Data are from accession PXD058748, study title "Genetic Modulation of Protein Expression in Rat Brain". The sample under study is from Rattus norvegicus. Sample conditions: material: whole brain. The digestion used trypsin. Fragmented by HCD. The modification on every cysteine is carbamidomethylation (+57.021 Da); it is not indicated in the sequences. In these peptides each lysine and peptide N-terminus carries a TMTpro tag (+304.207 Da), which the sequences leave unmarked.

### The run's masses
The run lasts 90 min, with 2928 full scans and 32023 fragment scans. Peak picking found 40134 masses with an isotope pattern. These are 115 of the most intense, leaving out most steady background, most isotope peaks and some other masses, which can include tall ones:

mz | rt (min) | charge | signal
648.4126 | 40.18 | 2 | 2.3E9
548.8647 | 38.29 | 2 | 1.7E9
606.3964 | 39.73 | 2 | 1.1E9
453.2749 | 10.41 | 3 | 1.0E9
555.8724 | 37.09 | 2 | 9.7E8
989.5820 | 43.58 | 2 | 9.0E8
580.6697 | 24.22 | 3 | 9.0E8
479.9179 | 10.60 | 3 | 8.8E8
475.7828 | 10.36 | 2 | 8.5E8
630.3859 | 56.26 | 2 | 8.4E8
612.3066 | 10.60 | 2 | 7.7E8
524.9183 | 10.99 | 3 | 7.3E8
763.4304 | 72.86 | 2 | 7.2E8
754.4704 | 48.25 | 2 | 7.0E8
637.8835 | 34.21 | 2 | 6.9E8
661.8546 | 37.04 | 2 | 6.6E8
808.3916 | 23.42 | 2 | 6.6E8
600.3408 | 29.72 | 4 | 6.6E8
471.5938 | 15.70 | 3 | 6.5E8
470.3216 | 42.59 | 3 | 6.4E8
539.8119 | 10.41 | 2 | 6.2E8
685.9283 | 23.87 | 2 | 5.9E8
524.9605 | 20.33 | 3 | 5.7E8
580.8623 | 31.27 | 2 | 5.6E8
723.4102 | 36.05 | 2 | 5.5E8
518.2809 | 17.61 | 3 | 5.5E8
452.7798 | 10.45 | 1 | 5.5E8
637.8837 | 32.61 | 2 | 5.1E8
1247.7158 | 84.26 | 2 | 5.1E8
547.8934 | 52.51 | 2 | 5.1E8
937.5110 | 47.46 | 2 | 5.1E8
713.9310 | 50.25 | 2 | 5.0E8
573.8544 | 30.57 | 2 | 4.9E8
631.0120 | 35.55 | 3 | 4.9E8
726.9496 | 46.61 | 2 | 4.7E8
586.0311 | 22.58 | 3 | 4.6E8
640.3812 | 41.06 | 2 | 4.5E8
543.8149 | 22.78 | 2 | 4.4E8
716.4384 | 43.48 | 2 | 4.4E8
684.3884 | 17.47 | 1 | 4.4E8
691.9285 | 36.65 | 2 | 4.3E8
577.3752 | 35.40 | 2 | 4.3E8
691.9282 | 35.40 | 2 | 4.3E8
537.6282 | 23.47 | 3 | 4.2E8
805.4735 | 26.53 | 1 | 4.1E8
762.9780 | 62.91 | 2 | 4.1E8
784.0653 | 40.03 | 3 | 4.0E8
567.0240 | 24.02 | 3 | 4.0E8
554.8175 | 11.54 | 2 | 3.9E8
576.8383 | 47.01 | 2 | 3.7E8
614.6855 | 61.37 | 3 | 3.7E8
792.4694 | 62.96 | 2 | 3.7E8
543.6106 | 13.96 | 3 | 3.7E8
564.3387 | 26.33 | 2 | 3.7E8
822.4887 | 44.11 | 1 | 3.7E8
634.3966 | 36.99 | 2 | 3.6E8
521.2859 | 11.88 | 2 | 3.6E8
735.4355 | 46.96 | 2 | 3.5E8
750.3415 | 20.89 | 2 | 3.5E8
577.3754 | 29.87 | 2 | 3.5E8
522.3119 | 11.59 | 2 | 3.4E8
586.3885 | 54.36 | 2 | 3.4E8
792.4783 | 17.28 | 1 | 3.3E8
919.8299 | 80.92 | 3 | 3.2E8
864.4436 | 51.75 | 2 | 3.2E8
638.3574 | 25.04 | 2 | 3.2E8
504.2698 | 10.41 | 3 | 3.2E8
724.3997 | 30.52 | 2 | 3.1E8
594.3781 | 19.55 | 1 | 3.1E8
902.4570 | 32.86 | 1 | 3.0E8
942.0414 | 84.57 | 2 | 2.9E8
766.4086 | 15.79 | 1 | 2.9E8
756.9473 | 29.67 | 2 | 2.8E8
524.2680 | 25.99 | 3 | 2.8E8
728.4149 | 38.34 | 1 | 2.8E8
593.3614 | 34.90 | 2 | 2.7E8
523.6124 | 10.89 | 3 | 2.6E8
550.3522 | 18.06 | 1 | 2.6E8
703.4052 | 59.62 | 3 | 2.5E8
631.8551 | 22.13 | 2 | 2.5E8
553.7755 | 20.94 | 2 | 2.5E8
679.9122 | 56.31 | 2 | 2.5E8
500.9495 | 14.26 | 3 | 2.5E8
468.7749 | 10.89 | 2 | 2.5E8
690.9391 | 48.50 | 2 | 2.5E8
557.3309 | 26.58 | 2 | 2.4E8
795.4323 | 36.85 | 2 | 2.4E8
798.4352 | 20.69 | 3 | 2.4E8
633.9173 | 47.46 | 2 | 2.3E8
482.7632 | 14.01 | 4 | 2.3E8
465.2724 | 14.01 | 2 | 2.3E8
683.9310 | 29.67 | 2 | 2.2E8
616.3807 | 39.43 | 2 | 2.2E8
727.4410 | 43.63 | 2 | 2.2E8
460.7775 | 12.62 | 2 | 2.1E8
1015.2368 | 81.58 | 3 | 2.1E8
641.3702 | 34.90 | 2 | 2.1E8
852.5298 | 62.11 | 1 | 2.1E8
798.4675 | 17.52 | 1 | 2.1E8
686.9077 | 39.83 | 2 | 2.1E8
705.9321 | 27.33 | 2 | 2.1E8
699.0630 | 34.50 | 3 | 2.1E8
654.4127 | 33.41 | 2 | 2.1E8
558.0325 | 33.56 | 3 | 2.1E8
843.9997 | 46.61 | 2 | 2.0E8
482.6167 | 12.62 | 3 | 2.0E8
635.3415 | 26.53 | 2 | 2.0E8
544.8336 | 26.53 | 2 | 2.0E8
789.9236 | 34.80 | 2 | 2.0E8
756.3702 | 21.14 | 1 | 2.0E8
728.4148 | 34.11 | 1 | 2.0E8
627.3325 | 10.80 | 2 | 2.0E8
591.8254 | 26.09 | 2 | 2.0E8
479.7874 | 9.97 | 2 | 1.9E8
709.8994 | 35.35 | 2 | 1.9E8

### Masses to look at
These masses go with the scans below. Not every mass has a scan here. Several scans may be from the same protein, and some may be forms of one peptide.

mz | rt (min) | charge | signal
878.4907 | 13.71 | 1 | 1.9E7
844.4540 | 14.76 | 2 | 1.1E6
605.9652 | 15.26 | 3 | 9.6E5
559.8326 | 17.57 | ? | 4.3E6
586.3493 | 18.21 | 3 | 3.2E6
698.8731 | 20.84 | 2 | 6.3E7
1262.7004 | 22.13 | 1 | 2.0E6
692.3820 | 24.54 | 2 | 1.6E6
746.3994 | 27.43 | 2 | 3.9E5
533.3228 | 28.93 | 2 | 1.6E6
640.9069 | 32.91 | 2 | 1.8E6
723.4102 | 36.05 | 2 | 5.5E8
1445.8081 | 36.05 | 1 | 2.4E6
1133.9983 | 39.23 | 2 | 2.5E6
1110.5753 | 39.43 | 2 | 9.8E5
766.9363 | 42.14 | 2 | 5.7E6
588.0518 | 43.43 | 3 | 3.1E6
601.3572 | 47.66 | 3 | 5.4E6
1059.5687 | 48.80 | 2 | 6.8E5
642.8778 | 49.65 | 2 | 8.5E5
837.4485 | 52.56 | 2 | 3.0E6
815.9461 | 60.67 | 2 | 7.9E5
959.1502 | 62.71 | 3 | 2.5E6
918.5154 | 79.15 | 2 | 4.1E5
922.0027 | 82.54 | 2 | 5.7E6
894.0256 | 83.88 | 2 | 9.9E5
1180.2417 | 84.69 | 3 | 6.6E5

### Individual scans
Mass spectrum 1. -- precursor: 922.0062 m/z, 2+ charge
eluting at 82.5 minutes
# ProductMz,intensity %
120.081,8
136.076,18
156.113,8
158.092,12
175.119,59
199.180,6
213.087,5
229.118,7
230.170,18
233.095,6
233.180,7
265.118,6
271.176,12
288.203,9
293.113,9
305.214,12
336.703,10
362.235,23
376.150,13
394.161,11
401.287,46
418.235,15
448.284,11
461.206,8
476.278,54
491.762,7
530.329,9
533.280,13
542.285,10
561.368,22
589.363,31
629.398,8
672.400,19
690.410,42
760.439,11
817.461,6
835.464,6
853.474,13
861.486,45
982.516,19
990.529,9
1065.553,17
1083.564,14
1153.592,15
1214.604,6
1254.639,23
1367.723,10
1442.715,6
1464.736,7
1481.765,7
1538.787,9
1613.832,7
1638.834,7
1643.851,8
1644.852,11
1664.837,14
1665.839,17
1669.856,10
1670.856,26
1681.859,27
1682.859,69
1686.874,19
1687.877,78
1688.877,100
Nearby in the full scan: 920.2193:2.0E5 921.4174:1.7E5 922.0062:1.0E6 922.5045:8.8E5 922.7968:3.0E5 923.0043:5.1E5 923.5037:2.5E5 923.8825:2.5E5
Best match: GNITYETMVEILR, 90%
Ion assignments: 136.076 is immonium Y, 158.092 is y1-NH3, 175.119 is y1, 229.118 is internal VE, 233.095 is internal TM, 265.118 is internal TY, 271.176 is y2-NH3, 288.203 is y2, 293.113 is internal YE, 305.214 is cleaved tag, 362.235 is b1, 376.150 is internal TYE-H2O, 394.161 is internal TYE, 401.287 is y3, 448.284 is a2, 461.206 is internal ETMV, 476.278 is b2, 530.329 is y4, 561.368 is a3, 589.363 is b3, 629.398 is y5, 672.400 is b4-H2O, 690.410 is b4, 760.439 is y6, 835.464 is b5-H2O, 853.474 is b5, 861.486 is y7, 982.516 is b6, 990.529 is y8, 1065.553 is b7-H2O, 1083.564 is b7, 1153.592 is y9, 1214.604 is b8, 1254.639 is y10, 1367.723 is y11, 1442.715 is b10, 1464.736 is y12-NH3, 1481.765 is y12

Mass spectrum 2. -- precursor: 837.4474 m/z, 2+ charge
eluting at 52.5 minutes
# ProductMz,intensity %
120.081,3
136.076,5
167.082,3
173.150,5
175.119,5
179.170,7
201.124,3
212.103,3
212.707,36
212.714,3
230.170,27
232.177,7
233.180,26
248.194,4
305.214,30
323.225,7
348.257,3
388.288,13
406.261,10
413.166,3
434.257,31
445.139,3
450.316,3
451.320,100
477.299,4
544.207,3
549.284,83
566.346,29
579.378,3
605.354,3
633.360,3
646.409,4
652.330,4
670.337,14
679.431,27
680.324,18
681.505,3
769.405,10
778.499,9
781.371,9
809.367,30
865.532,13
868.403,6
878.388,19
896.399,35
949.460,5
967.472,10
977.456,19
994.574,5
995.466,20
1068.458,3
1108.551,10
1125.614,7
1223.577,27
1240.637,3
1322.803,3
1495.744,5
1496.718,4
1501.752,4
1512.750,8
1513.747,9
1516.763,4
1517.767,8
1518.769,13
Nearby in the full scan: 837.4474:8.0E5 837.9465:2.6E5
Best match: EDMESVLDK, 99%
Ion assignments: 305.214 is cleaved tag, 406.261 is a1, 434.257 is b1, 451.320 is y1, 549.284 is b2, 566.346 is y2, 652.330 is a3, 679.431 is y3, 680.324 is b3, 778.499 is y4, 781.371 is a4, 809.367 is b4, 865.532 is y5, 868.403 is a5, 878.388 is b5-H2O, 896.399 is b5, 967.472 is a6, 977.456 is b6-H2O, 994.574 is y6, 995.466 is b6, 1108.551 is b7, 1125.614 is y7, 1223.577 is b8, 1240.637 is y8

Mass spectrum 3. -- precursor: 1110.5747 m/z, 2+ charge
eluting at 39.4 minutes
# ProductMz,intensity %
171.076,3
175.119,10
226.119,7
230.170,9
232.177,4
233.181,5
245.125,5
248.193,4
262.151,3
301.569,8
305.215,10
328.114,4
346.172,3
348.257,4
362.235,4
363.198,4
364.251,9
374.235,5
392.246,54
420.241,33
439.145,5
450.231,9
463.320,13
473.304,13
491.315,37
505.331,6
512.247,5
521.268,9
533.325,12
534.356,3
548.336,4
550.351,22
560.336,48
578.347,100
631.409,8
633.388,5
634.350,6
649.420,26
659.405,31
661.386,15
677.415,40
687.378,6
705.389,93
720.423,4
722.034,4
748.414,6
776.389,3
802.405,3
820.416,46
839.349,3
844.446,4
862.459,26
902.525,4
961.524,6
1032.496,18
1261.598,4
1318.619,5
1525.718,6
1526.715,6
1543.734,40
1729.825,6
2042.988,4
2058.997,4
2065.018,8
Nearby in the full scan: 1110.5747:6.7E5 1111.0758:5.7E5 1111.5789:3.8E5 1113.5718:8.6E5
Best match: SVSVPQGTQPDDALASTSR, 99%
Ion assignments: 175.119 is y1, 226.119 is internal PQ, 245.125 is y2-NH3, 262.151 is y2, 305.215 is cleaved tag, 328.114 is internal PDD, 346.172 is y3-NH3, 363.198 is y3, 364.251 is a1, 392.246 is b1, 450.231 is y4, 463.320 is a2, 473.304 is b2-H2O, 491.315 is b2, 512.247 is internal PQGTQ, 521.268 is y5, 550.351 is a3, 560.336 is b3-H2O, 578.347 is b3, 634.350 is y6, 649.420 is a4, 659.405 is b4-H2O, 677.415 is b4, 687.378 is y7-H2O, 705.389 is y7, 802.405 is y8-H2O, 820.416 is y8, 902.525 is b6, 1032.496 is y10, 1261.598 is y12, 1318.619 is y13, 1525.718 is y15-H2O, 1526.715 is y15-NH3, 1543.734 is y15, 1729.825 is y17

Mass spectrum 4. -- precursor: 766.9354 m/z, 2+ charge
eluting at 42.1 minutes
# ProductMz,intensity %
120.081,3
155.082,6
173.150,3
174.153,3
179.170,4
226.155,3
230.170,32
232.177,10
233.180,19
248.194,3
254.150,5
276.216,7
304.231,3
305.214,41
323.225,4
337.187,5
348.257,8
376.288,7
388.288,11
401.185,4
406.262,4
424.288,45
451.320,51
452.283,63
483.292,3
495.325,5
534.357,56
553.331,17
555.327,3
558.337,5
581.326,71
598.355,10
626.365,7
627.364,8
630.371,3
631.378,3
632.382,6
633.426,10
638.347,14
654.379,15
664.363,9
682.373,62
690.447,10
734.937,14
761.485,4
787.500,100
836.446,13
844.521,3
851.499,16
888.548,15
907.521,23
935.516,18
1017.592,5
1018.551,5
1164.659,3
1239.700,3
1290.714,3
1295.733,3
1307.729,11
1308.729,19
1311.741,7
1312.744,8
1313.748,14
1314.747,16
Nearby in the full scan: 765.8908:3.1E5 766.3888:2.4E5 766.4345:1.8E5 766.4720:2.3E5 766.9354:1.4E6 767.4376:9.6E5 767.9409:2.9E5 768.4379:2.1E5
Best match: FETPGVM(ox)K, 99%
Ion assignments: 120.081 is immonium F, 155.082 is internal PG, 254.150 is internal PGV, 305.214 is cleaved tag, 401.185 is internal PGVM(ox), 424.288 is a1, 451.320 is y1, 452.283 is b1, 534.357 is y2-CH4SO, 553.331 is a2, 581.326 is b2, 598.355 is y2, 633.426 is y3-CH4SO, 654.379 is a3, 664.363 is b3-H2O, 682.373 is b3, 690.447 is y4-CH4SO, 734.937 is precursor-CH4SO++, 787.500 is y5-CH4SO, 836.446 is b5, 851.499 is y5, 888.548 is y6-CH4SO, 907.521 is a6, 935.516 is b6, 1017.592 is y7-CH4SO, 1018.551 is b7-CH4SO

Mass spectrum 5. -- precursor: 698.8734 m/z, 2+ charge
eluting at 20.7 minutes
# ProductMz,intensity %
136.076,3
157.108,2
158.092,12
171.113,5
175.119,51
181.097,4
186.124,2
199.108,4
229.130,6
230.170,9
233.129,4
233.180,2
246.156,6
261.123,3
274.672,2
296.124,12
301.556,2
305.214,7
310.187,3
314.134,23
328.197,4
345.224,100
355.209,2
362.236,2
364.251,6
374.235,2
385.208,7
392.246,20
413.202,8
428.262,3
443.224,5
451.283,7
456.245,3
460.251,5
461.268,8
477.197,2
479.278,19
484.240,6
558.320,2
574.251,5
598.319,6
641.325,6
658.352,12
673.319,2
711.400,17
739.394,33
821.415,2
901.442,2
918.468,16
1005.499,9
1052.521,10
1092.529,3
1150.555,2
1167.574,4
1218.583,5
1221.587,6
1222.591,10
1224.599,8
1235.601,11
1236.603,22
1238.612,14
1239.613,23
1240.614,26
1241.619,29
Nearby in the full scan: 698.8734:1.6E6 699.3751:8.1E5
Best match: SSPYPTDVAR, 99%
Ion assignments: 136.076 is immonium Y, 157.108 is y1-H2O, 158.092 is y1-NH3, 171.113 is internal VA, 175.119 is y1, 181.097 is internal PT-H2O, 199.108 is internal PT, 229.130 is y2-NH3, 233.129 is internal PY-CO, 246.156 is y2, 261.123 is internal PY, 296.124 is internal PTD-H2O, 305.214 is cleaved tag, 314.134 is internal PTD, 328.197 is y3-NH3, 345.224 is y3, 364.251 is a1, 392.246 is b1, 413.202 is internal PTDV, 443.224 is y4-NH3, 451.283 is a2, 460.251 is y4, 461.268 is b2-H2O, 477.197 is internal YPTD, 479.278 is b2, 484.240 is internal PTDVA, 558.320 is b3-H2O, 574.251 is internal PYPTD, 641.325 is y6-NH3, 658.352 is y6, 673.319 is internal PYPTDV, 711.400 is a4, 739.394 is b4, 821.415 is y7, 901.442 is y8-NH3, 918.468 is y8, 1005.499 is y9, 1052.521 is b7

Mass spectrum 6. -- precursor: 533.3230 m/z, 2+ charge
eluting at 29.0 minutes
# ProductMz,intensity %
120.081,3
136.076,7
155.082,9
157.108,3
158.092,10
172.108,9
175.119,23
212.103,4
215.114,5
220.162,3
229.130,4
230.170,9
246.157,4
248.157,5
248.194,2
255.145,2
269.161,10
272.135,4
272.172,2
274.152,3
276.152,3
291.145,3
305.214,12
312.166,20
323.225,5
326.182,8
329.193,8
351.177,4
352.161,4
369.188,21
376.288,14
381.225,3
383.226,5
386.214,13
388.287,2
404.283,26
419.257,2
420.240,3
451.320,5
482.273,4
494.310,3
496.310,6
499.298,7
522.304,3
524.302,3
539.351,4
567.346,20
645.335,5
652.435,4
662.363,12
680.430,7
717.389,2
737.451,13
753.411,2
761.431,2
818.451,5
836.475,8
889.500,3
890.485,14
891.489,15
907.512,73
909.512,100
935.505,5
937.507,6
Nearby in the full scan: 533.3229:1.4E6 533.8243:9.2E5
Best match: VYLGPGR, 95%
Ion assignments: 136.076 is immonium Y, 157.108 is y1-H2O, 158.092 is y1-NH3, 175.119 is y1, 212.103 is internal GPG, 215.114 is y2-NH3, 305.214 is cleaved tag, 312.166 is y3-NH3, 329.193 is y3, 369.188 is y4-NH3, 376.288 is a1, 386.214 is y4, 404.283 is b1, 482.273 is y5-NH3, 499.298 is y5, 539.351 is a2, 567.346 is b2, 645.335 is y6-NH3, 652.435 is a3, 662.363 is y6, 680.430 is b3, 737.451 is b4

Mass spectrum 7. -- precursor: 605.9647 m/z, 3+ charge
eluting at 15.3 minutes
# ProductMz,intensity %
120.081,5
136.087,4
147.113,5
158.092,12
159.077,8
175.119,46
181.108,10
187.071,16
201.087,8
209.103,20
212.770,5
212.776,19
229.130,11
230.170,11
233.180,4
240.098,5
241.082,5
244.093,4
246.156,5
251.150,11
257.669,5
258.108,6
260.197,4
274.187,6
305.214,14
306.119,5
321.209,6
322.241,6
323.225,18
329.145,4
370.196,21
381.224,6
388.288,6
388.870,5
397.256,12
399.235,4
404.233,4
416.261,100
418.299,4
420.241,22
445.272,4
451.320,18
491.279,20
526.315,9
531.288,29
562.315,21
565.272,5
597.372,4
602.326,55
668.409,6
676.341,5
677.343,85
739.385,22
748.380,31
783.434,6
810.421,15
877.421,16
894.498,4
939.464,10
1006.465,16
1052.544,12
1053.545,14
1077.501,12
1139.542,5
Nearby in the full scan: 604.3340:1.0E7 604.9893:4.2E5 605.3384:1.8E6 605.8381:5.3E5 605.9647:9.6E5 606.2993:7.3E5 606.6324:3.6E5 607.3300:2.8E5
Best match: DAADAEEAHADGLAR, 99%
Ion assignments: 158.092 is y1-NH3, 159.077 is internal AD-CO, 175.119 is y1, 181.108 is internal AH-CO, 187.071 is internal AD, 201.087 is internal AE, 209.103 is internal AH, 229.130 is y2-NH3, 244.093 is internal ADG, 246.156 is y2, 258.108 is internal AAD, 305.214 is cleaved tag, 329.145 is internal AADA, 370.196 is y7++, 399.235 is y4-NH3, 416.261 is y4, 420.241 is b1, 491.279 is b2, 531.288 is y5, 562.315 is b3, 602.326 is y6, 677.343 is b4, 739.385 is y7, 748.380 is b5, 810.421 is y8, 877.421 is b6, 939.464 is y9, 1006.465 is b7, 1077.501 is b8, 1139.542 is y11

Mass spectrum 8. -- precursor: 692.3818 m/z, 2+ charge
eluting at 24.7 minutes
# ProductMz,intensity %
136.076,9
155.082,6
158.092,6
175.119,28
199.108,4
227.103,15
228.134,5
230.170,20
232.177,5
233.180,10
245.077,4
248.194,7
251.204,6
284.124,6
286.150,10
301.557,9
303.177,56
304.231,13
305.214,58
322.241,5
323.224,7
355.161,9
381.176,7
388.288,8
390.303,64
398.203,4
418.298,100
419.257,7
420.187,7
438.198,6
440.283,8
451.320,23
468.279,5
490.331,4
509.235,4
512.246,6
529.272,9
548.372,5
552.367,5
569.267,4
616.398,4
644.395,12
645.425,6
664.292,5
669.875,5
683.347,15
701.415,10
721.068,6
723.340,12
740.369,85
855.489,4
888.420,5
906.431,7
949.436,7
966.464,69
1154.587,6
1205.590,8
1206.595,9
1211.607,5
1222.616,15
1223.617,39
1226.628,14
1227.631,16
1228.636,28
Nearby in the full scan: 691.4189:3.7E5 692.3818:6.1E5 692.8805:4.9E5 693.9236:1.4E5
Best match: LPEGPGPEQR, 99%
Ion assignments: 155.082 is internal GP, 158.092 is y1-NH3, 175.119 is y1, 199.108 is internal PE-CO, 227.103 is internal PE, 284.124 is internal PEG, 286.150 is y2-NH3, 303.177 is y2, 305.214 is cleaved tag, 355.161 is internal PEQ, 381.176 is internal PEGP, 390.303 is a1, 418.298 is b1, 438.198 is internal PEGPG, 509.235 is internal PGPEQ, 512.246 is y4-NH3, 529.272 is y4, 569.267 is y5-NH3, 616.398 is a3, 644.395 is b3, 683.347 is y6, 701.415 is b4, 723.340 is y7-NH3, 740.369 is y7, 855.489 is b6, 949.436 is y9-NH3, 966.464 is y9

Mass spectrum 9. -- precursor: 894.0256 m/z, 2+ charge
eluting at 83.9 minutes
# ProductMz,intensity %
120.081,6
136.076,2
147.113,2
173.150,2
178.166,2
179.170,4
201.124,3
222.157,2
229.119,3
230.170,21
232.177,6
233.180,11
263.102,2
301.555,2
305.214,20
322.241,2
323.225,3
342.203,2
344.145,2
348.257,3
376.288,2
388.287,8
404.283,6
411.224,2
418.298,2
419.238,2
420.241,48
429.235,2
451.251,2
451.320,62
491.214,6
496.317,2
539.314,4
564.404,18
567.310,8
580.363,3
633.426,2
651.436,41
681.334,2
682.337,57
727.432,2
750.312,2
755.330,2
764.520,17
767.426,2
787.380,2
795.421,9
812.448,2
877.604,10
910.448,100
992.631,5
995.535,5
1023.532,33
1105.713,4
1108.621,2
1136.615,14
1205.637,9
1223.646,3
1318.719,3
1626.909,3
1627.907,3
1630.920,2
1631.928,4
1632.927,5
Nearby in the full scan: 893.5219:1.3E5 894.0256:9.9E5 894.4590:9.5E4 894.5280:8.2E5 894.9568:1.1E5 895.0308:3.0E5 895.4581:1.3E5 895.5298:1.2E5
Best match: DFDLDIISLK, 99%
Ion assignments: 120.081 is immonium F, 201.124 is internal IS, 229.119 is internal DL, 263.102 is internal FD, 305.214 is cleaved tag, 342.203 is internal LDI, 344.145 is internal DLD, 420.241 is b1, 429.235 is internal DIIS, 451.320 is y1, 491.214 is internal FDLD, 539.314 is a2, 564.404 is y2, 567.310 is b2, 633.426 is y3-H2O, 651.436 is y3, 682.337 is b3, 764.520 is y4, 767.426 is a4, 795.421 is b4, 877.604 is y5, 910.448 is b5, 992.631 is y6, 995.535 is a6, 1023.532 is b6, 1105.713 is y7, 1108.621 is a7, 1136.615 is b7, 1205.637 is b8-H2O, 1223.646 is b8, 1318.719 is b9-H2O

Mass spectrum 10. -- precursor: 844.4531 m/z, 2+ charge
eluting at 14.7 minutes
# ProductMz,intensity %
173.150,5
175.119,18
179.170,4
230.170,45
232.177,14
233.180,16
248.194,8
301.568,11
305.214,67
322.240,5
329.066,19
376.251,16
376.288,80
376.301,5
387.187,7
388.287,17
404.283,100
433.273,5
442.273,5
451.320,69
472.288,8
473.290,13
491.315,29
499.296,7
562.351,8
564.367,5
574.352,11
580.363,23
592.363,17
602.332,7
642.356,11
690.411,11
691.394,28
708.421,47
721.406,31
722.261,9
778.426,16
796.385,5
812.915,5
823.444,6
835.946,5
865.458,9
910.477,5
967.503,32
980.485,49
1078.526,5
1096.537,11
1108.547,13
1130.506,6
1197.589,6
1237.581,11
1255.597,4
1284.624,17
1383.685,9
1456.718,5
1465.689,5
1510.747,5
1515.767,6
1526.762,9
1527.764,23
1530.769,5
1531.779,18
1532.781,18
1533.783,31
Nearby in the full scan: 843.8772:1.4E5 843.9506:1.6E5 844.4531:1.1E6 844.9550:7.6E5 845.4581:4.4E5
Best match: VSTEGSDQEK, 99%
Ion assignments: 305.214 is cleaved tag, 376.288 is a1, 404.283 is b1, 451.320 is y1, 491.315 is b2, 562.351 is y2-H2O, 564.367 is a3, 574.352 is b3-H2O, 580.363 is y2, 592.363 is b3, 690.411 is y3-H2O, 691.394 is y3-NH3, 708.421 is y3, 721.406 is b4, 778.426 is b5, 823.444 is y4, 835.946 is precursor-NH3++, 865.458 is b6, 910.477 is y5, 967.503 is y6, 980.485 is b7, 1078.526 is y7-H2O, 1096.537 is y7, 1108.547 is b8, 1197.589 is y8, 1237.581 is b9, 1284.624 is y9

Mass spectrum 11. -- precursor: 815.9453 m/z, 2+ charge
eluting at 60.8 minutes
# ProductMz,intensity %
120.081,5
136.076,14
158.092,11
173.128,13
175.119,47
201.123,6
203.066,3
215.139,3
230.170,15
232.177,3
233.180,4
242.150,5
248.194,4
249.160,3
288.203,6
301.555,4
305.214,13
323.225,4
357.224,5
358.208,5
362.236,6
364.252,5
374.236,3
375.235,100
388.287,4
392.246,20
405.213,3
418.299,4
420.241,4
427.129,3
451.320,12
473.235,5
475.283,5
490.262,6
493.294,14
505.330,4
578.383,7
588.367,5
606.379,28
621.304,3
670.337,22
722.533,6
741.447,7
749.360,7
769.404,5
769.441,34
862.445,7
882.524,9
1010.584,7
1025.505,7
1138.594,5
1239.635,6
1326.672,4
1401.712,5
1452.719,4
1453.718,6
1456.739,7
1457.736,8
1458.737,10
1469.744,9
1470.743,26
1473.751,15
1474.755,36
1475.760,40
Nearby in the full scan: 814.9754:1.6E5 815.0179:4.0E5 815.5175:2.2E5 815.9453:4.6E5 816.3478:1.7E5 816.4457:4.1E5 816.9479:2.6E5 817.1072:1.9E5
Best match: STLYLQMDSLR, 99%
Ion assignments: 136.076 is immonium Y, 158.092 is y1-NH3, 173.128 is internal SL-CO, 175.119 is y1, 201.123 is internal SL, 203.066 is internal DS, 215.139 is internal TL, 242.150 is internal LQ, 288.203 is y2, 305.214 is cleaved tag, 357.224 is y3-H2O, 358.208 is y3-NH3, 364.252 is a1, 375.235 is y3, 392.246 is b1, 405.213 is internal YLQ, 473.235 is y4-NH3, 475.283 is b2-H2O, 490.262 is y4, 493.294 is b2, 578.383 is a3, 588.367 is b3-H2O, 606.379 is b3, 621.304 is y5, 741.447 is a4, 749.360 is y6, 769.441 is b4, 862.445 is y7, 882.524 is b5, 1010.584 is b6, 1025.505 is y8, 1138.594 is y9, 1239.635 is y10

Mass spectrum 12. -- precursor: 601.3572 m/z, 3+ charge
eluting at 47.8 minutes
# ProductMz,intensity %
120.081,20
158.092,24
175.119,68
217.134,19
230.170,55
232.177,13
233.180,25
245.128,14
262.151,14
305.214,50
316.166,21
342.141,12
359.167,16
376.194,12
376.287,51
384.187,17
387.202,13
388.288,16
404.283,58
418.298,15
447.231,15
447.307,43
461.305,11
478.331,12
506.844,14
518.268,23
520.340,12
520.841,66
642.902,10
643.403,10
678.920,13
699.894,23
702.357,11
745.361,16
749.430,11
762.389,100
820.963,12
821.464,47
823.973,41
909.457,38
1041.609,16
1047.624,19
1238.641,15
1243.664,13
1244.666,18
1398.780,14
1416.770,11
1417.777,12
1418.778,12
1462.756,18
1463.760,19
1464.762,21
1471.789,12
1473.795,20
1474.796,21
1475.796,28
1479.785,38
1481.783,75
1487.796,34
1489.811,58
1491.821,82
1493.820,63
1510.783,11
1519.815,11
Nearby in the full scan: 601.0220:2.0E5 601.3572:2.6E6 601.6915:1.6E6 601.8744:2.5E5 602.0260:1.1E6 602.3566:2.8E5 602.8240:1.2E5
Best match: VGKFPFAANSR, 99%
Ion assignments: 120.081 is immonium F, 158.092 is y1-NH3, 175.119 is y1, 262.151 is y2, 305.214 is cleaved tag, 316.166 is internal PFA, 359.167 is y3-NH3, 376.194 is y3, 376.287 is a1, 387.202 is internal PFAA, 404.283 is b1, 447.231 is y4, 447.307 is b3++, 461.305 is b2, 518.268 is y5, 520.841 is b4++, 642.902 is b6++, 643.403 is b6++ 13C, 699.894 is y10++, 745.361 is y7-NH3, 762.389 is y7, 909.457 is y8, 1398.780 is y10

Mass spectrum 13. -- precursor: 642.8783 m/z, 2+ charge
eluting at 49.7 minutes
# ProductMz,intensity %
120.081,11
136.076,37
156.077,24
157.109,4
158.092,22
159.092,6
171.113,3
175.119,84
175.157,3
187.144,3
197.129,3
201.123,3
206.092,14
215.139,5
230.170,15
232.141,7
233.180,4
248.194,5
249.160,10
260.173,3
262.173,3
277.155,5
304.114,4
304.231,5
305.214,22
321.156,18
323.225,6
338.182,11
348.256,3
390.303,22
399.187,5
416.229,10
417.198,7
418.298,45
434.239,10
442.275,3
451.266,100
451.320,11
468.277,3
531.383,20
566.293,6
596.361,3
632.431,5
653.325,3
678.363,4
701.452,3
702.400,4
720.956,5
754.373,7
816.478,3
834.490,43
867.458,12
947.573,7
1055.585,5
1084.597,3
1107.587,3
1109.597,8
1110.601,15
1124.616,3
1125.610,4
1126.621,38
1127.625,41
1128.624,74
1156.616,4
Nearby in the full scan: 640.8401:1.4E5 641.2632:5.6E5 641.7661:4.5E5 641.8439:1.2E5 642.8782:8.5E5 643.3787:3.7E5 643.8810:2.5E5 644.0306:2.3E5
Best match: IITSDLYR, 99%
Ion assignments: 136.076 is immonium Y, 157.109 is y1-H2O, 158.092 is y1-NH3, 175.119 is y1, 187.144 is internal IT-CO, 197.129 is internal IT-H2O, 215.139 is internal IT, 249.160 is internal LY-CO, 277.155 is internal LY, 304.114 is internal TSD, 305.214 is cleaved tag, 321.156 is y2-NH3, 338.182 is y2, 390.303 is a1, 417.198 is internal ITSD, 418.298 is b1, 451.266 is y3, 531.383 is b2, 566.293 is y4, 632.431 is b3, 653.325 is y5, 701.452 is b4-H2O, 754.373 is y6, 816.478 is b5-H2O, 834.490 is b5, 867.458 is y7, 947.573 is b6

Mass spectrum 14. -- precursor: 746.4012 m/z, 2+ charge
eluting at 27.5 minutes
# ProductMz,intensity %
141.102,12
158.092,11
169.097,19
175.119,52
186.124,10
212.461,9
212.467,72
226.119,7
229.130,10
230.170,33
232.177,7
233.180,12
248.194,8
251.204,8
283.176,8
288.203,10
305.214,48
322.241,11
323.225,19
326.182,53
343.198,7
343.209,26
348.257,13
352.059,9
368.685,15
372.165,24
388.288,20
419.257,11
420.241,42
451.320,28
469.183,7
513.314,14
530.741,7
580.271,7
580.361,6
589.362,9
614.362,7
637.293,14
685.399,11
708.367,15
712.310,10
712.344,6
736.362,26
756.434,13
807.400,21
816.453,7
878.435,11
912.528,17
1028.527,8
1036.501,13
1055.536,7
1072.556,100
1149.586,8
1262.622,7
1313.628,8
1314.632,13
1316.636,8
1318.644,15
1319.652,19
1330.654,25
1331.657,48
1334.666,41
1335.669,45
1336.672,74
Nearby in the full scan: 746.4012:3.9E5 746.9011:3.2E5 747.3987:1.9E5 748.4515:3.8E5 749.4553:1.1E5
Best match: DCGVAATGLPAR, 99%
Ion assignments: 158.092 is y1-NH3, 175.119 is y1, 229.130 is y2-NH3, 305.214 is cleaved tag, 326.182 is y3-NH3, 343.198 is internal VAAT, 343.209 is y3, 420.241 is b1, 513.314 is y5, 580.271 is b2, 614.362 is y6, 637.293 is b3, 685.399 is y7, 708.367 is a4, 736.362 is b4, 756.434 is y8, 807.400 is b5, 878.435 is b6, 912.528 is y10, 1036.501 is b8, 1055.536 is y11-NH3, 1072.556 is y11, 1149.586 is b9

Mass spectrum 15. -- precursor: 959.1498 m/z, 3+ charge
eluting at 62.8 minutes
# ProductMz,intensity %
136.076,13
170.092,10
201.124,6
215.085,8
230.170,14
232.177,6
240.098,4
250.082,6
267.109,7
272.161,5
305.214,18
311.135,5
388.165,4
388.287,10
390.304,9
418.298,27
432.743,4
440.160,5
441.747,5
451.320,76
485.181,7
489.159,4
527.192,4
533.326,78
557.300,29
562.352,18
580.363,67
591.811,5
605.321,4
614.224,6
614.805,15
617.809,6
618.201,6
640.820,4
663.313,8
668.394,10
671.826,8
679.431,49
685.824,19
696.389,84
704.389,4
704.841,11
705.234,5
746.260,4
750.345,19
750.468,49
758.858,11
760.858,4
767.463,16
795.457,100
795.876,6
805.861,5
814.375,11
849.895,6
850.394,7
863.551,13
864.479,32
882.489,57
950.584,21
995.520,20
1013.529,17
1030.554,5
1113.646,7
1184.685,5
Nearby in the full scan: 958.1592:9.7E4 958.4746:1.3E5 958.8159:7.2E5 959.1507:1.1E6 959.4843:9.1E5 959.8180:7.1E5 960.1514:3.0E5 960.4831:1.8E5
Best match: LDYVSMM(ox)CNEQAYSLAVEK, 90%
Ion assignments: 136.076 is immonium Y, 201.124 is internal SL, 272.161 is internal SLA, 305.214 is cleaved tag, 390.304 is a1, 418.298 is b1, 451.320 is y1, 533.326 is b2, 562.352 is y2-H2O, 580.363 is y2, 668.394 is a3, 679.431 is y3, 696.389 is b3, 750.468 is y4, 767.463 is a4, 795.457 is b4, 863.551 is y5, 864.479 is b5-H2O, 882.489 is b5, 950.584 is y6, 995.520 is b6-H2O, 1013.529 is b6, 1113.646 is y7, 1184.685 is y8

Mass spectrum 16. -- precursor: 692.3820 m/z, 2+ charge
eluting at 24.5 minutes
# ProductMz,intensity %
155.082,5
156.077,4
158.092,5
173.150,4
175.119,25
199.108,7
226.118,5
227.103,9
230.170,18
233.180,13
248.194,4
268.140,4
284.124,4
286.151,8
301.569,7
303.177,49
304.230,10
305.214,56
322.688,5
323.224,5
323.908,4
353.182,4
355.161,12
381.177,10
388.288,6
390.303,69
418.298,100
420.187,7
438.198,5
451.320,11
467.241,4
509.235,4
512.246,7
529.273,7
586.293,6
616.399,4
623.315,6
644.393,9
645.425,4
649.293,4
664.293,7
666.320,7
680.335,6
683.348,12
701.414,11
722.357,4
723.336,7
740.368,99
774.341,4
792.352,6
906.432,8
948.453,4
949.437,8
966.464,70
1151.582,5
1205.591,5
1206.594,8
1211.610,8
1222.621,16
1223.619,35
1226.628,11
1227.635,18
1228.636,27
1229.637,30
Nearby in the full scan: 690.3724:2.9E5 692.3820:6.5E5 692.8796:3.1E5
Same precursor as scan 8 and at about the same time. The peaks in common include scan 8's b3, b4, y1, y2, y4, y6, y7 and y9.
Best match: LPEGPGPEQR, 99%
Ion assignments: 155.082 is internal GP, 158.092 is y1-NH3, 175.119 is y1, 199.108 is internal PE-CO, 227.103 is internal PE, 284.124 is internal PEG, 286.151 is y2-NH3, 303.177 is y2, 305.214 is cleaved tag, 355.161 is internal PEQ, 381.177 is internal PEGP, 390.303 is a1, 418.298 is b1, 438.198 is internal PEGPG, 509.235 is internal PGPEQ, 512.246 is y4-NH3, 529.273 is y4, 586.293 is y5, 616.399 is a3, 644.393 is b3, 666.320 is y6-NH3, 683.348 is y6, 701.414 is b4, 722.357 is y7-H2O, 723.336 is y7-NH3, 740.368 is y7, 948.453 is y9-H2O, 949.437 is y9-NH3, 966.464 is y9

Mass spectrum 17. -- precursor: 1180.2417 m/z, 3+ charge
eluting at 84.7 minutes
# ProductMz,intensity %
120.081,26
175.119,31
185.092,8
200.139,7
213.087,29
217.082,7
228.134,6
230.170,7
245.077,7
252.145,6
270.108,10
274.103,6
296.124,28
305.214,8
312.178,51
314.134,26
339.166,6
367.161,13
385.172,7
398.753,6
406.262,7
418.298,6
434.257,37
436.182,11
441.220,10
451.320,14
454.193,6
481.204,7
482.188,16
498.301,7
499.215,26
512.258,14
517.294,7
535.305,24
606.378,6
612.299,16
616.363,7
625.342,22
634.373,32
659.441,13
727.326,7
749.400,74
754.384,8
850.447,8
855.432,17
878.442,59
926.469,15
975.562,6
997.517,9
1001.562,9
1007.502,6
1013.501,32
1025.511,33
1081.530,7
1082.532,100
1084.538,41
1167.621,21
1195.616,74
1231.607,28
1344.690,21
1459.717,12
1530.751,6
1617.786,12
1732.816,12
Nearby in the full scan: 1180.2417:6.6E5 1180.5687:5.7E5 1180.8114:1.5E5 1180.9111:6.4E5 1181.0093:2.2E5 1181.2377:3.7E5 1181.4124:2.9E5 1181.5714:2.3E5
Best match: ETVDEFGLPDTANIDSADLFASATELAEHR, 99%
Ion assignments: 120.081 is immonium F, 175.119 is y1, 185.092 is internal PD-CO, 200.139 is internal NI-CO, 213.087 is internal PD, 217.082 is internal DT, 228.134 is internal NI, 245.077 is internal DE, 274.103 is internal DSA, 296.124 is internal PDT-H2O, 305.214 is cleaved tag, 312.178 is y2, 314.134 is internal PDT, 385.172 is internal PDTA, 406.262 is a1, 434.257 is b1, 441.220 is y3, 499.215 is internal PDTAN, 512.258 is y4, 517.294 is b2-H2O, 535.305 is b2, 606.378 is a3, 612.299 is internal PDTANI, 616.363 is b3-H2O, 625.342 is y5, 634.373 is b3, 749.400 is b4, 754.384 is y6, 850.447 is a5, 855.432 is y7, 878.442 is b5, 926.469 is y8, 997.517 is a6, 1007.502 is b6-H2O, 1013.501 is y9, 1025.511 is b6, 1082.532 is b7, 1084.538 is y10, 1167.621 is a8, 1195.616 is b8, 1231.607 is y11, 1344.690 is y12, 1459.717 is y13, 1530.751 is y14, 1617.786 is y15, 1732.816 is y16

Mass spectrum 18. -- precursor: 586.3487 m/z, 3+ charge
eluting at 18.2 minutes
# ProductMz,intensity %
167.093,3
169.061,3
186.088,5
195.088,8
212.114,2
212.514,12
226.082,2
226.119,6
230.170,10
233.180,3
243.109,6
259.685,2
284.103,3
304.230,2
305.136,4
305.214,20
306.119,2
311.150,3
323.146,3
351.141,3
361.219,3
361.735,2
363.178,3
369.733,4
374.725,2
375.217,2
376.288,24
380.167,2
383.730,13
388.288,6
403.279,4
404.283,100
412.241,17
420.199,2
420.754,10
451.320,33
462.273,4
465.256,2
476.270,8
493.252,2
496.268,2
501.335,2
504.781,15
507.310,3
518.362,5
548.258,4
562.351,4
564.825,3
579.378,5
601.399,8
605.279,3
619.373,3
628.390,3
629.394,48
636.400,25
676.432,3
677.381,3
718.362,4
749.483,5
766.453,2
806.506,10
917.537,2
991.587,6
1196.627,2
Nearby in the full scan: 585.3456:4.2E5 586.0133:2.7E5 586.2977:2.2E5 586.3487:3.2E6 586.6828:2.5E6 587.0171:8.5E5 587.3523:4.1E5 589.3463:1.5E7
Best match: VPQHGQGLGQK, 99%
Ion assignments: 167.093 is internal HG-CO, 186.088 is internal GQ, 195.088 is internal HG, 226.119 is internal PQ, 243.109 is internal GQG, 305.214 is cleaved tag, 323.146 is internal QHG, 363.178 is internal PQH, 374.725 is b4-H2O++, 375.217 is b4-NH3++, 376.288 is a1, 380.167 is internal HGQG, 383.730 is b4++, 404.283 is b1, 412.241 is b5++, 420.199 is internal PQHG, 451.320 is y1, 476.270 is b6++, 496.268 is b7-NH3++, 501.335 is b2, 504.781 is b7++, 548.258 is internal PQHGQ, 562.351 is y2-NH3, 564.825 is y8++, 579.378 is y2, 601.399 is a3, 605.279 is internal PQHGQG, 619.373 is y3-NH3, 629.394 is b3, 636.400 is y3, 677.381 is y10++, 749.483 is y4, 766.453 is b4, 806.506 is y5, 917.537 is y6-NH3, 991.587 is y7

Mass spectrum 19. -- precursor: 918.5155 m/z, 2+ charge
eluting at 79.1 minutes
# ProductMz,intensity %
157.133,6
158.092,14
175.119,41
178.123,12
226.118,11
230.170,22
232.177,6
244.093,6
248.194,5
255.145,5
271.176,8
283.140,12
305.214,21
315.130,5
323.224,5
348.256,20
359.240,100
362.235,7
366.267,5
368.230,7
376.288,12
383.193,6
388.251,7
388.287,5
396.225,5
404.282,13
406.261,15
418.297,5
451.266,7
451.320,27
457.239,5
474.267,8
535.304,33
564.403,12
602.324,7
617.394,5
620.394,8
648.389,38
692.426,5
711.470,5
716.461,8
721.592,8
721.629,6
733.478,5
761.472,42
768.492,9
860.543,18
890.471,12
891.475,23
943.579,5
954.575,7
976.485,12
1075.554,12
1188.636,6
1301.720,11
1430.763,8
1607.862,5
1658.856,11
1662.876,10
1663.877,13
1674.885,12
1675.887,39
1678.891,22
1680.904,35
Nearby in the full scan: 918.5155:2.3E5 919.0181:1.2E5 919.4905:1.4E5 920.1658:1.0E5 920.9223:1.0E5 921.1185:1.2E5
Best match: TELLVTCLGADALR, 99%
Ion assignments: 158.092 is y1-NH3, 175.119 is y1, 244.093 is internal GAD, 271.176 is y2-NH3, 305.214 is cleaved tag, 315.130 is internal GADA, 359.240 is y3, 406.261 is b1, 457.239 is y4-NH3, 474.267 is y4, 535.304 is b2, 602.324 is y6, 620.394 is a3, 648.389 is b3, 733.478 is a4, 761.472 is b4, 860.543 is b5, 943.579 is b6-H2O, 976.485 is y9, 1075.554 is y10, 1188.636 is y11, 1301.720 is y12, 1430.763 is y13

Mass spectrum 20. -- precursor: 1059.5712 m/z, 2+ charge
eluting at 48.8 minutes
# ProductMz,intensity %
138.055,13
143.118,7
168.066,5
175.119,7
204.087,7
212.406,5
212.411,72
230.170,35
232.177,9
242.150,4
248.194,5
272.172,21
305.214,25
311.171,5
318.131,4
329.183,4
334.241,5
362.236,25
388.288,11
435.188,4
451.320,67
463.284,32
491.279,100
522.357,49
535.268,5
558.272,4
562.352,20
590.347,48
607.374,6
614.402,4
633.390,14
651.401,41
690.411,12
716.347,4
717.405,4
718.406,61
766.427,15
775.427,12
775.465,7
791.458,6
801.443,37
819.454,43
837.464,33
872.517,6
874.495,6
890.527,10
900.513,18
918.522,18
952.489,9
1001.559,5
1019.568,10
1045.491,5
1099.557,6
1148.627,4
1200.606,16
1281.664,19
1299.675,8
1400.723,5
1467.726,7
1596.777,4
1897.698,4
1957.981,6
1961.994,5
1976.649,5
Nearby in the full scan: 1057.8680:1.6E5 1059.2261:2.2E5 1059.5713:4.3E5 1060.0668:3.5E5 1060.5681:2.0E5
Best match: GEVQTVTFDADEAK, 90%
Ion assignments: 305.214 is cleaved tag, 311.171 is internal VQT-H2O, 329.183 is internal VQT, 334.241 is a1, 362.236 is b1, 435.188 is internal TFDA, 451.320 is y1, 463.284 is a2, 491.279 is b2, 522.357 is y2, 562.352 is a3, 590.347 is b3, 633.390 is y3-H2O, 651.401 is y3, 690.411 is a4, 718.406 is b4, 766.427 is y4, 791.458 is a5, 801.443 is b5-H2O, 819.454 is b5, 837.464 is y5, 890.527 is a6, 900.513 is b6-H2O, 918.522 is b6, 952.489 is y6, 1001.559 is b7-H2O, 1019.568 is b7, 1099.557 is y7, 1148.627 is b8-H2O, 1200.606 is y8, 1281.664 is b9, 1299.675 is y9, 1400.723 is y10, 1467.726 is b11, 1596.777 is b12

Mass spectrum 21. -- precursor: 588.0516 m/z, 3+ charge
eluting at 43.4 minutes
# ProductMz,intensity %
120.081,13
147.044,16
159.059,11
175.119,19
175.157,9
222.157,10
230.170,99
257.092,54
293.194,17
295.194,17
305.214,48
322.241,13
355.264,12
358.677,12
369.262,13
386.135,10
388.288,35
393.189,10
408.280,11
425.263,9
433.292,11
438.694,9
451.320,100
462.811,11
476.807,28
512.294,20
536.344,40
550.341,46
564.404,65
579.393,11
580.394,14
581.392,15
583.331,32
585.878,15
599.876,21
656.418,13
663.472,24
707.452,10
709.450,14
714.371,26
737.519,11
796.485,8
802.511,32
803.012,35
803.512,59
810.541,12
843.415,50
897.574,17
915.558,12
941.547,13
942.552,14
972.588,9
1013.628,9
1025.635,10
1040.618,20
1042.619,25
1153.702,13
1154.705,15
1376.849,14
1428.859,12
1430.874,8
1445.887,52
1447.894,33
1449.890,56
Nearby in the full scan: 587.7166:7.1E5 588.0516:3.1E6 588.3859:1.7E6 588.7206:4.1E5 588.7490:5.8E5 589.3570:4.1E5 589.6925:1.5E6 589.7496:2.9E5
Best match: KQSFVLK, 99%
Ion assignments: 120.081 is immonium F, 305.214 is cleaved tag, 369.262 is b1++, 433.292 is b2++, 451.320 is y1, 476.807 is b3++, 550.341 is b4++, 564.404 is y2, 599.876 is b5++, 656.418 is b6++, 663.472 is y3, 737.519 is b1, 810.541 is y4, 897.574 is y5, 1025.635 is y6

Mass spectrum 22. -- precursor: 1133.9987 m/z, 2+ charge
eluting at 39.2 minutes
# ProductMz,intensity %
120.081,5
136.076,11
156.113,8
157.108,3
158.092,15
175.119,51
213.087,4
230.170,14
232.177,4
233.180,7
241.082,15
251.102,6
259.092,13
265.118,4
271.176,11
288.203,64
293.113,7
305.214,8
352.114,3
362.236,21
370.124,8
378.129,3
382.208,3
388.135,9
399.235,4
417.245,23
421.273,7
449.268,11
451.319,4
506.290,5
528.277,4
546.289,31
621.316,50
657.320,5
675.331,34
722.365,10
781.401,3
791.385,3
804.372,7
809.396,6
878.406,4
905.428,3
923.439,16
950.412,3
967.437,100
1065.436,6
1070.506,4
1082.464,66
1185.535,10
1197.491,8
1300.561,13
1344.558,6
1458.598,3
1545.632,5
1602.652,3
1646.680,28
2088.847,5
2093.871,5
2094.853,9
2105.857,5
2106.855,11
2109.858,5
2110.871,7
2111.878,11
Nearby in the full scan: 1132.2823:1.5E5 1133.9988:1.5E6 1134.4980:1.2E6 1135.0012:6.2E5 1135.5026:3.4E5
Best match: GSGDTSNFDDYEEEEIR, 99%
Ion assignments: 120.081 is immonium F, 136.076 is immonium Y, 157.108 is y1-H2O, 158.092 is y1-NH3, 175.119 is y1, 241.082 is internal EE-H2O, 259.092 is internal EE, 265.118 is internal YE-CO, 271.176 is y2-NH3, 288.203 is y2, 293.113 is internal YE, 305.214 is cleaved tag, 362.236 is b1, 370.124 is internal EEE-H2O, 378.129 is internal FDD, 388.135 is internal EEE, 399.235 is y3-H2O, 417.245 is y3, 421.273 is a2, 449.268 is b2, 506.290 is b3, 528.277 is y4-H2O, 546.289 is y4, 621.316 is b4, 657.320 is y5-H2O, 675.331 is y5, 722.365 is b5, 781.401 is a6, 791.385 is b6-H2O, 804.372 is y6, 809.396 is b6, 905.428 is b7-H2O, 923.439 is b7, 950.412 is y7-NH3, 967.437 is y7, 1065.436 is y8-NH3, 1070.506 is b8, 1082.464 is y8, 1185.535 is b9, 1197.491 is y9, 1300.561 is b10, 1344.558 is y10, 1458.598 is y11, 1545.632 is y12, 1646.680 is y13

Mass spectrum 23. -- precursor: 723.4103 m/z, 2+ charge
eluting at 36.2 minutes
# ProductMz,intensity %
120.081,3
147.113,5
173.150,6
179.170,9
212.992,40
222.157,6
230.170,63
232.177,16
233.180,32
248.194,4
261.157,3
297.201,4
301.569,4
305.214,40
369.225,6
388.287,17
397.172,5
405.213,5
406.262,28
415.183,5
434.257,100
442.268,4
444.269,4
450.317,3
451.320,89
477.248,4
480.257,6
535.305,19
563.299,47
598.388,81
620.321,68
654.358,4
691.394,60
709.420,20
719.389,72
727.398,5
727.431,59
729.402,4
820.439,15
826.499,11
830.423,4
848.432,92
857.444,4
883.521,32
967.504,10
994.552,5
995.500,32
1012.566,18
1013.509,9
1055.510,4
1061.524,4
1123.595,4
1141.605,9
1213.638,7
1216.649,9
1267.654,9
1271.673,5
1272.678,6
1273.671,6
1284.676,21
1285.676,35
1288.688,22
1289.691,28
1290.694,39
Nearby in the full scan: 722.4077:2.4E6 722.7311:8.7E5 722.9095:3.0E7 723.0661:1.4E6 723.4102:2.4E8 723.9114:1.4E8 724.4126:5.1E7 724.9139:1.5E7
Best match: EEGVEFK, 99%
Ion assignments: 120.081 is immonium F, 305.214 is cleaved tag, 406.262 is a1, 415.183 is internal EGVE, 434.257 is b1, 442.268 is y5++, 451.320 is y1, 535.305 is a2, 563.299 is b2, 598.388 is y2, 620.321 is b3, 691.394 is a4, 709.420 is y3-H2O, 719.389 is b4, 727.431 is y3, 820.439 is a5, 826.499 is y4, 830.423 is b5-H2O, 848.432 is b5, 883.521 is y5, 967.504 is a6, 994.552 is y6-H2O, 995.500 is b6, 1012.566 is y6

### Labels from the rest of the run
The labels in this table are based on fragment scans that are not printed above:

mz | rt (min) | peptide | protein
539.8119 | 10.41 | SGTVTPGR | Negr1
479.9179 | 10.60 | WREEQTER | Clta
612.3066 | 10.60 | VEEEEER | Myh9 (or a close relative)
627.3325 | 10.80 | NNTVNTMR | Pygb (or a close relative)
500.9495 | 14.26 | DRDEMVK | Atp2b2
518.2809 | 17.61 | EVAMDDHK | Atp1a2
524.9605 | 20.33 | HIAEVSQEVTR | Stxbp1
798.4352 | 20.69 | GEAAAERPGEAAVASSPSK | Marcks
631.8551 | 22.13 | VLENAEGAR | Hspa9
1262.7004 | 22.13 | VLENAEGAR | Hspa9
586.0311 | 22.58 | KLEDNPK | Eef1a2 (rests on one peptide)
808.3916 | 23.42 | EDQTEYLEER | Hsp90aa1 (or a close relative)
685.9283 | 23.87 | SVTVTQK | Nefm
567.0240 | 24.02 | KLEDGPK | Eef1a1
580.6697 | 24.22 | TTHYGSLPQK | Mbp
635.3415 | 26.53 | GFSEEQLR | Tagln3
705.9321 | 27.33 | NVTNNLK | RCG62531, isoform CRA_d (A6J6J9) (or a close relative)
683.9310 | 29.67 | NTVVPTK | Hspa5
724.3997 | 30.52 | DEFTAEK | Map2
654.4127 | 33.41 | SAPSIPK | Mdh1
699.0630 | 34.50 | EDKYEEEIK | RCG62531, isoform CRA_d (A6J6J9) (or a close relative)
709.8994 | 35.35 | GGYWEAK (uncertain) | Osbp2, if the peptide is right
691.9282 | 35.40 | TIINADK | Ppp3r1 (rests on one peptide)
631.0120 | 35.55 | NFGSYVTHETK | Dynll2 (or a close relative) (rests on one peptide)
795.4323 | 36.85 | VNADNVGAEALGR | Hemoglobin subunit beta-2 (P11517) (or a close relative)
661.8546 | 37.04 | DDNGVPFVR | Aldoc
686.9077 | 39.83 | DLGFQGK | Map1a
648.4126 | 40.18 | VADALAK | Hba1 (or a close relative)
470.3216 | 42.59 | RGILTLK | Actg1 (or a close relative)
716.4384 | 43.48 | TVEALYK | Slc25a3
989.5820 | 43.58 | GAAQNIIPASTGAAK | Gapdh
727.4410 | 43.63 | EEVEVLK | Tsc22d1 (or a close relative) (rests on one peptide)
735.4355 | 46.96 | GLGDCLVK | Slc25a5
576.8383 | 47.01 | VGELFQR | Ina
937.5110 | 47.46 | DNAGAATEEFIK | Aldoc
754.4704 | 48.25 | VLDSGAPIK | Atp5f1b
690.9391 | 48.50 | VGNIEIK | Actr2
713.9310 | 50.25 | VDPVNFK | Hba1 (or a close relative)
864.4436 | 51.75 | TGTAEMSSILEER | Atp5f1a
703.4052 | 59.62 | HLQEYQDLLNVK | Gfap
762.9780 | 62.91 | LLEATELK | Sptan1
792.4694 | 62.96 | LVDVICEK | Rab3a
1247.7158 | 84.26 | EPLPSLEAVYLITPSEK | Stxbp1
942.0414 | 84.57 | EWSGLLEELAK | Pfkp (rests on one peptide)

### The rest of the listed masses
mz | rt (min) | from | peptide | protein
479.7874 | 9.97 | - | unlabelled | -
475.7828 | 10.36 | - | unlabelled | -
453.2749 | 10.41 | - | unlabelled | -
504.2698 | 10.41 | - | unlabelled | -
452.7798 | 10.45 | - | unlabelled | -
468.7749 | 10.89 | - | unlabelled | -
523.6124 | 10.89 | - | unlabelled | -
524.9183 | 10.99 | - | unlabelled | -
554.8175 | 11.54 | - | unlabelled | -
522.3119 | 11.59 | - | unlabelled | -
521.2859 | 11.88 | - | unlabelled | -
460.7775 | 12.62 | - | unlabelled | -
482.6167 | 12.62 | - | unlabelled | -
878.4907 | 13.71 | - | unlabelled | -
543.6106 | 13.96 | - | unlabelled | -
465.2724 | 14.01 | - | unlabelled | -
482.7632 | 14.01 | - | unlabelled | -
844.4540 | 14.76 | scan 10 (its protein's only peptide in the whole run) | VSTEGSDQEK | Pam (rests on one peptide)
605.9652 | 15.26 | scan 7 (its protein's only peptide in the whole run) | DAADAEEAHADGLAR | Pja1 (rests on one peptide)
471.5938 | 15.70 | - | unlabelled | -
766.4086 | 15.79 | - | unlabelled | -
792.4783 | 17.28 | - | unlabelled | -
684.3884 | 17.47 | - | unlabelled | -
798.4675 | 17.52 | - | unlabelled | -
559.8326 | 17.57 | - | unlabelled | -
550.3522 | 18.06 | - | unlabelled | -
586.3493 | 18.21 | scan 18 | VPQHGQGLGQK | Plxnb1
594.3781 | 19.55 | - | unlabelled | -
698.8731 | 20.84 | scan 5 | SSPYPTDVAR | Ogdhl (or a close relative)
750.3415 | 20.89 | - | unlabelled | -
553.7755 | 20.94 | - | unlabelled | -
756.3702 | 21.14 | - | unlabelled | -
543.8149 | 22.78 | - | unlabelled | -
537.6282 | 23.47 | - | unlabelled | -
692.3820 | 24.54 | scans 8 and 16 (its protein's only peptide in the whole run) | LPEGPGPEQR | Arhgef11 (rests on one peptide)
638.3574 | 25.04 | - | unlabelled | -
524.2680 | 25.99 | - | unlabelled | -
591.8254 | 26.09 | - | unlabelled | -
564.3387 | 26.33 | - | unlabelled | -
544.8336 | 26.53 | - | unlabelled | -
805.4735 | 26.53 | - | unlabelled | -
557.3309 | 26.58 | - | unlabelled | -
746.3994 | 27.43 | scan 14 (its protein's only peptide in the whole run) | DCGVAATGLPAR | Neurl4 (rests on one peptide)
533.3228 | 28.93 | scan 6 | VYLGPGR | Plxnb1
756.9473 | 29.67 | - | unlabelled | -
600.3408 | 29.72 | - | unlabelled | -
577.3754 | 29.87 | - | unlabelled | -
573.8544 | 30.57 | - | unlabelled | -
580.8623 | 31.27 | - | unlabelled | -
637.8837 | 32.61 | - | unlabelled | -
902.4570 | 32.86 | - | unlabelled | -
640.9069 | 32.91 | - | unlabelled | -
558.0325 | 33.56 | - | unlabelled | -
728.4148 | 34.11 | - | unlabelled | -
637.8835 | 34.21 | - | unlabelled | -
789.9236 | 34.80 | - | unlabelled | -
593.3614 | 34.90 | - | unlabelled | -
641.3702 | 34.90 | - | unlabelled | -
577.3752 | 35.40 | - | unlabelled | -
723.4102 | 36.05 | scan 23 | EEGVEFK | Dld
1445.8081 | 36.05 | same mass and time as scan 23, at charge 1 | EEGVEFK | Dld
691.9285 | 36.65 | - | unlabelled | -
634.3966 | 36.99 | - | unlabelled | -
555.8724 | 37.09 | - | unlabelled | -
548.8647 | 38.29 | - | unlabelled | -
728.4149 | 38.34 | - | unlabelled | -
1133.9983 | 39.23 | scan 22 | GSGDTSNFDDYEEEEIR | Prkacb
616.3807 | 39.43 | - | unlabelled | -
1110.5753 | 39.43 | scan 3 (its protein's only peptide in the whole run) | SVSVPQGTQPDDALASTSR | Pnma8a (rests on one peptide)
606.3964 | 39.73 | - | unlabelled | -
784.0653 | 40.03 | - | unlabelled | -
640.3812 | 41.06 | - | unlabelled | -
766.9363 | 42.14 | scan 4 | FETPGVM(ox)K | Ogdhl
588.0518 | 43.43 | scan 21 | KQSFVLK | Arhgdia
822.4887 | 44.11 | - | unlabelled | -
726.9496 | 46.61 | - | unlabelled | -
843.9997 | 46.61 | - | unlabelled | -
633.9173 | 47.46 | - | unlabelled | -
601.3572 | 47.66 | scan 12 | VGKFPFAANSR | Dld
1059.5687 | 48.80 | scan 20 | GEVQTVTFDADEAK | Col12a1
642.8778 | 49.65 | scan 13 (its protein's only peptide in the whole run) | IITSDLYR | Eif2b5 (rests on one peptide)
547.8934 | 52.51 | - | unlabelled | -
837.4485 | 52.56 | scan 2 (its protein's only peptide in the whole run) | EDMESVLDK | Srpra (rests on one peptide)
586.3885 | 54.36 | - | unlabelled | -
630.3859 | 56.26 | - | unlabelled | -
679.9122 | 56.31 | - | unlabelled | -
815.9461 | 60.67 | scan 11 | STLYLQMDSLR | LOC367586 protein (Q5M7V3)
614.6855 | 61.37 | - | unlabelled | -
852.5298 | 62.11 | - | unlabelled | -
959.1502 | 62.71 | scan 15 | LDYVSMM(ox)CNEQAYSLAVEK | Ndufs2
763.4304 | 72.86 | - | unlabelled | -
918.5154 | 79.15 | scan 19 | TELLVTCLGADALR | Miga1
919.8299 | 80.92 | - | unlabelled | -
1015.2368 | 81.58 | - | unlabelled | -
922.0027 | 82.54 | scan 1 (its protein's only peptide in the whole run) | GNITYETMVEILR | Scrn3 (rests on one peptide)
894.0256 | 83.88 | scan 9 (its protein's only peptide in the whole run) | DFDLDIISLK | Grik1 (or a close relative) (rests on one peptide)
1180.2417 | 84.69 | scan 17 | ETVDEFGLPDTANIDSADLFASATELAEHR | Miga1

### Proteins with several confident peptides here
- Scans 4 and 5: 2 peptides of 2-oxoglutarate dehydrogenase-like, mitochondrial (Ogdhl, D3ZQD3). These scans cover residues 225-232 and 444-453 of its 1010 residues. 1 of the peptides could also come from a close relative.
- Scans 6 and 18: 2 peptides of Plexin-B1 (Plxnb1, D3ZDX5). These scans cover residues 431-437 and 1291-1301 of its 2121 residues.
- Scans 12 and 23: 2 peptides of Dihydrolipoyl dehydrogenase, mitochondrial (Dld, Q6P6R2). These scans cover residues 411-428 of its 509 residues.
- Scans 17 and 19: 2 peptides of Mitoguardin 1 (Miga1, A0A0G2K2T2). These scans cover residues 276-305 and 565-578 of its 601 residues.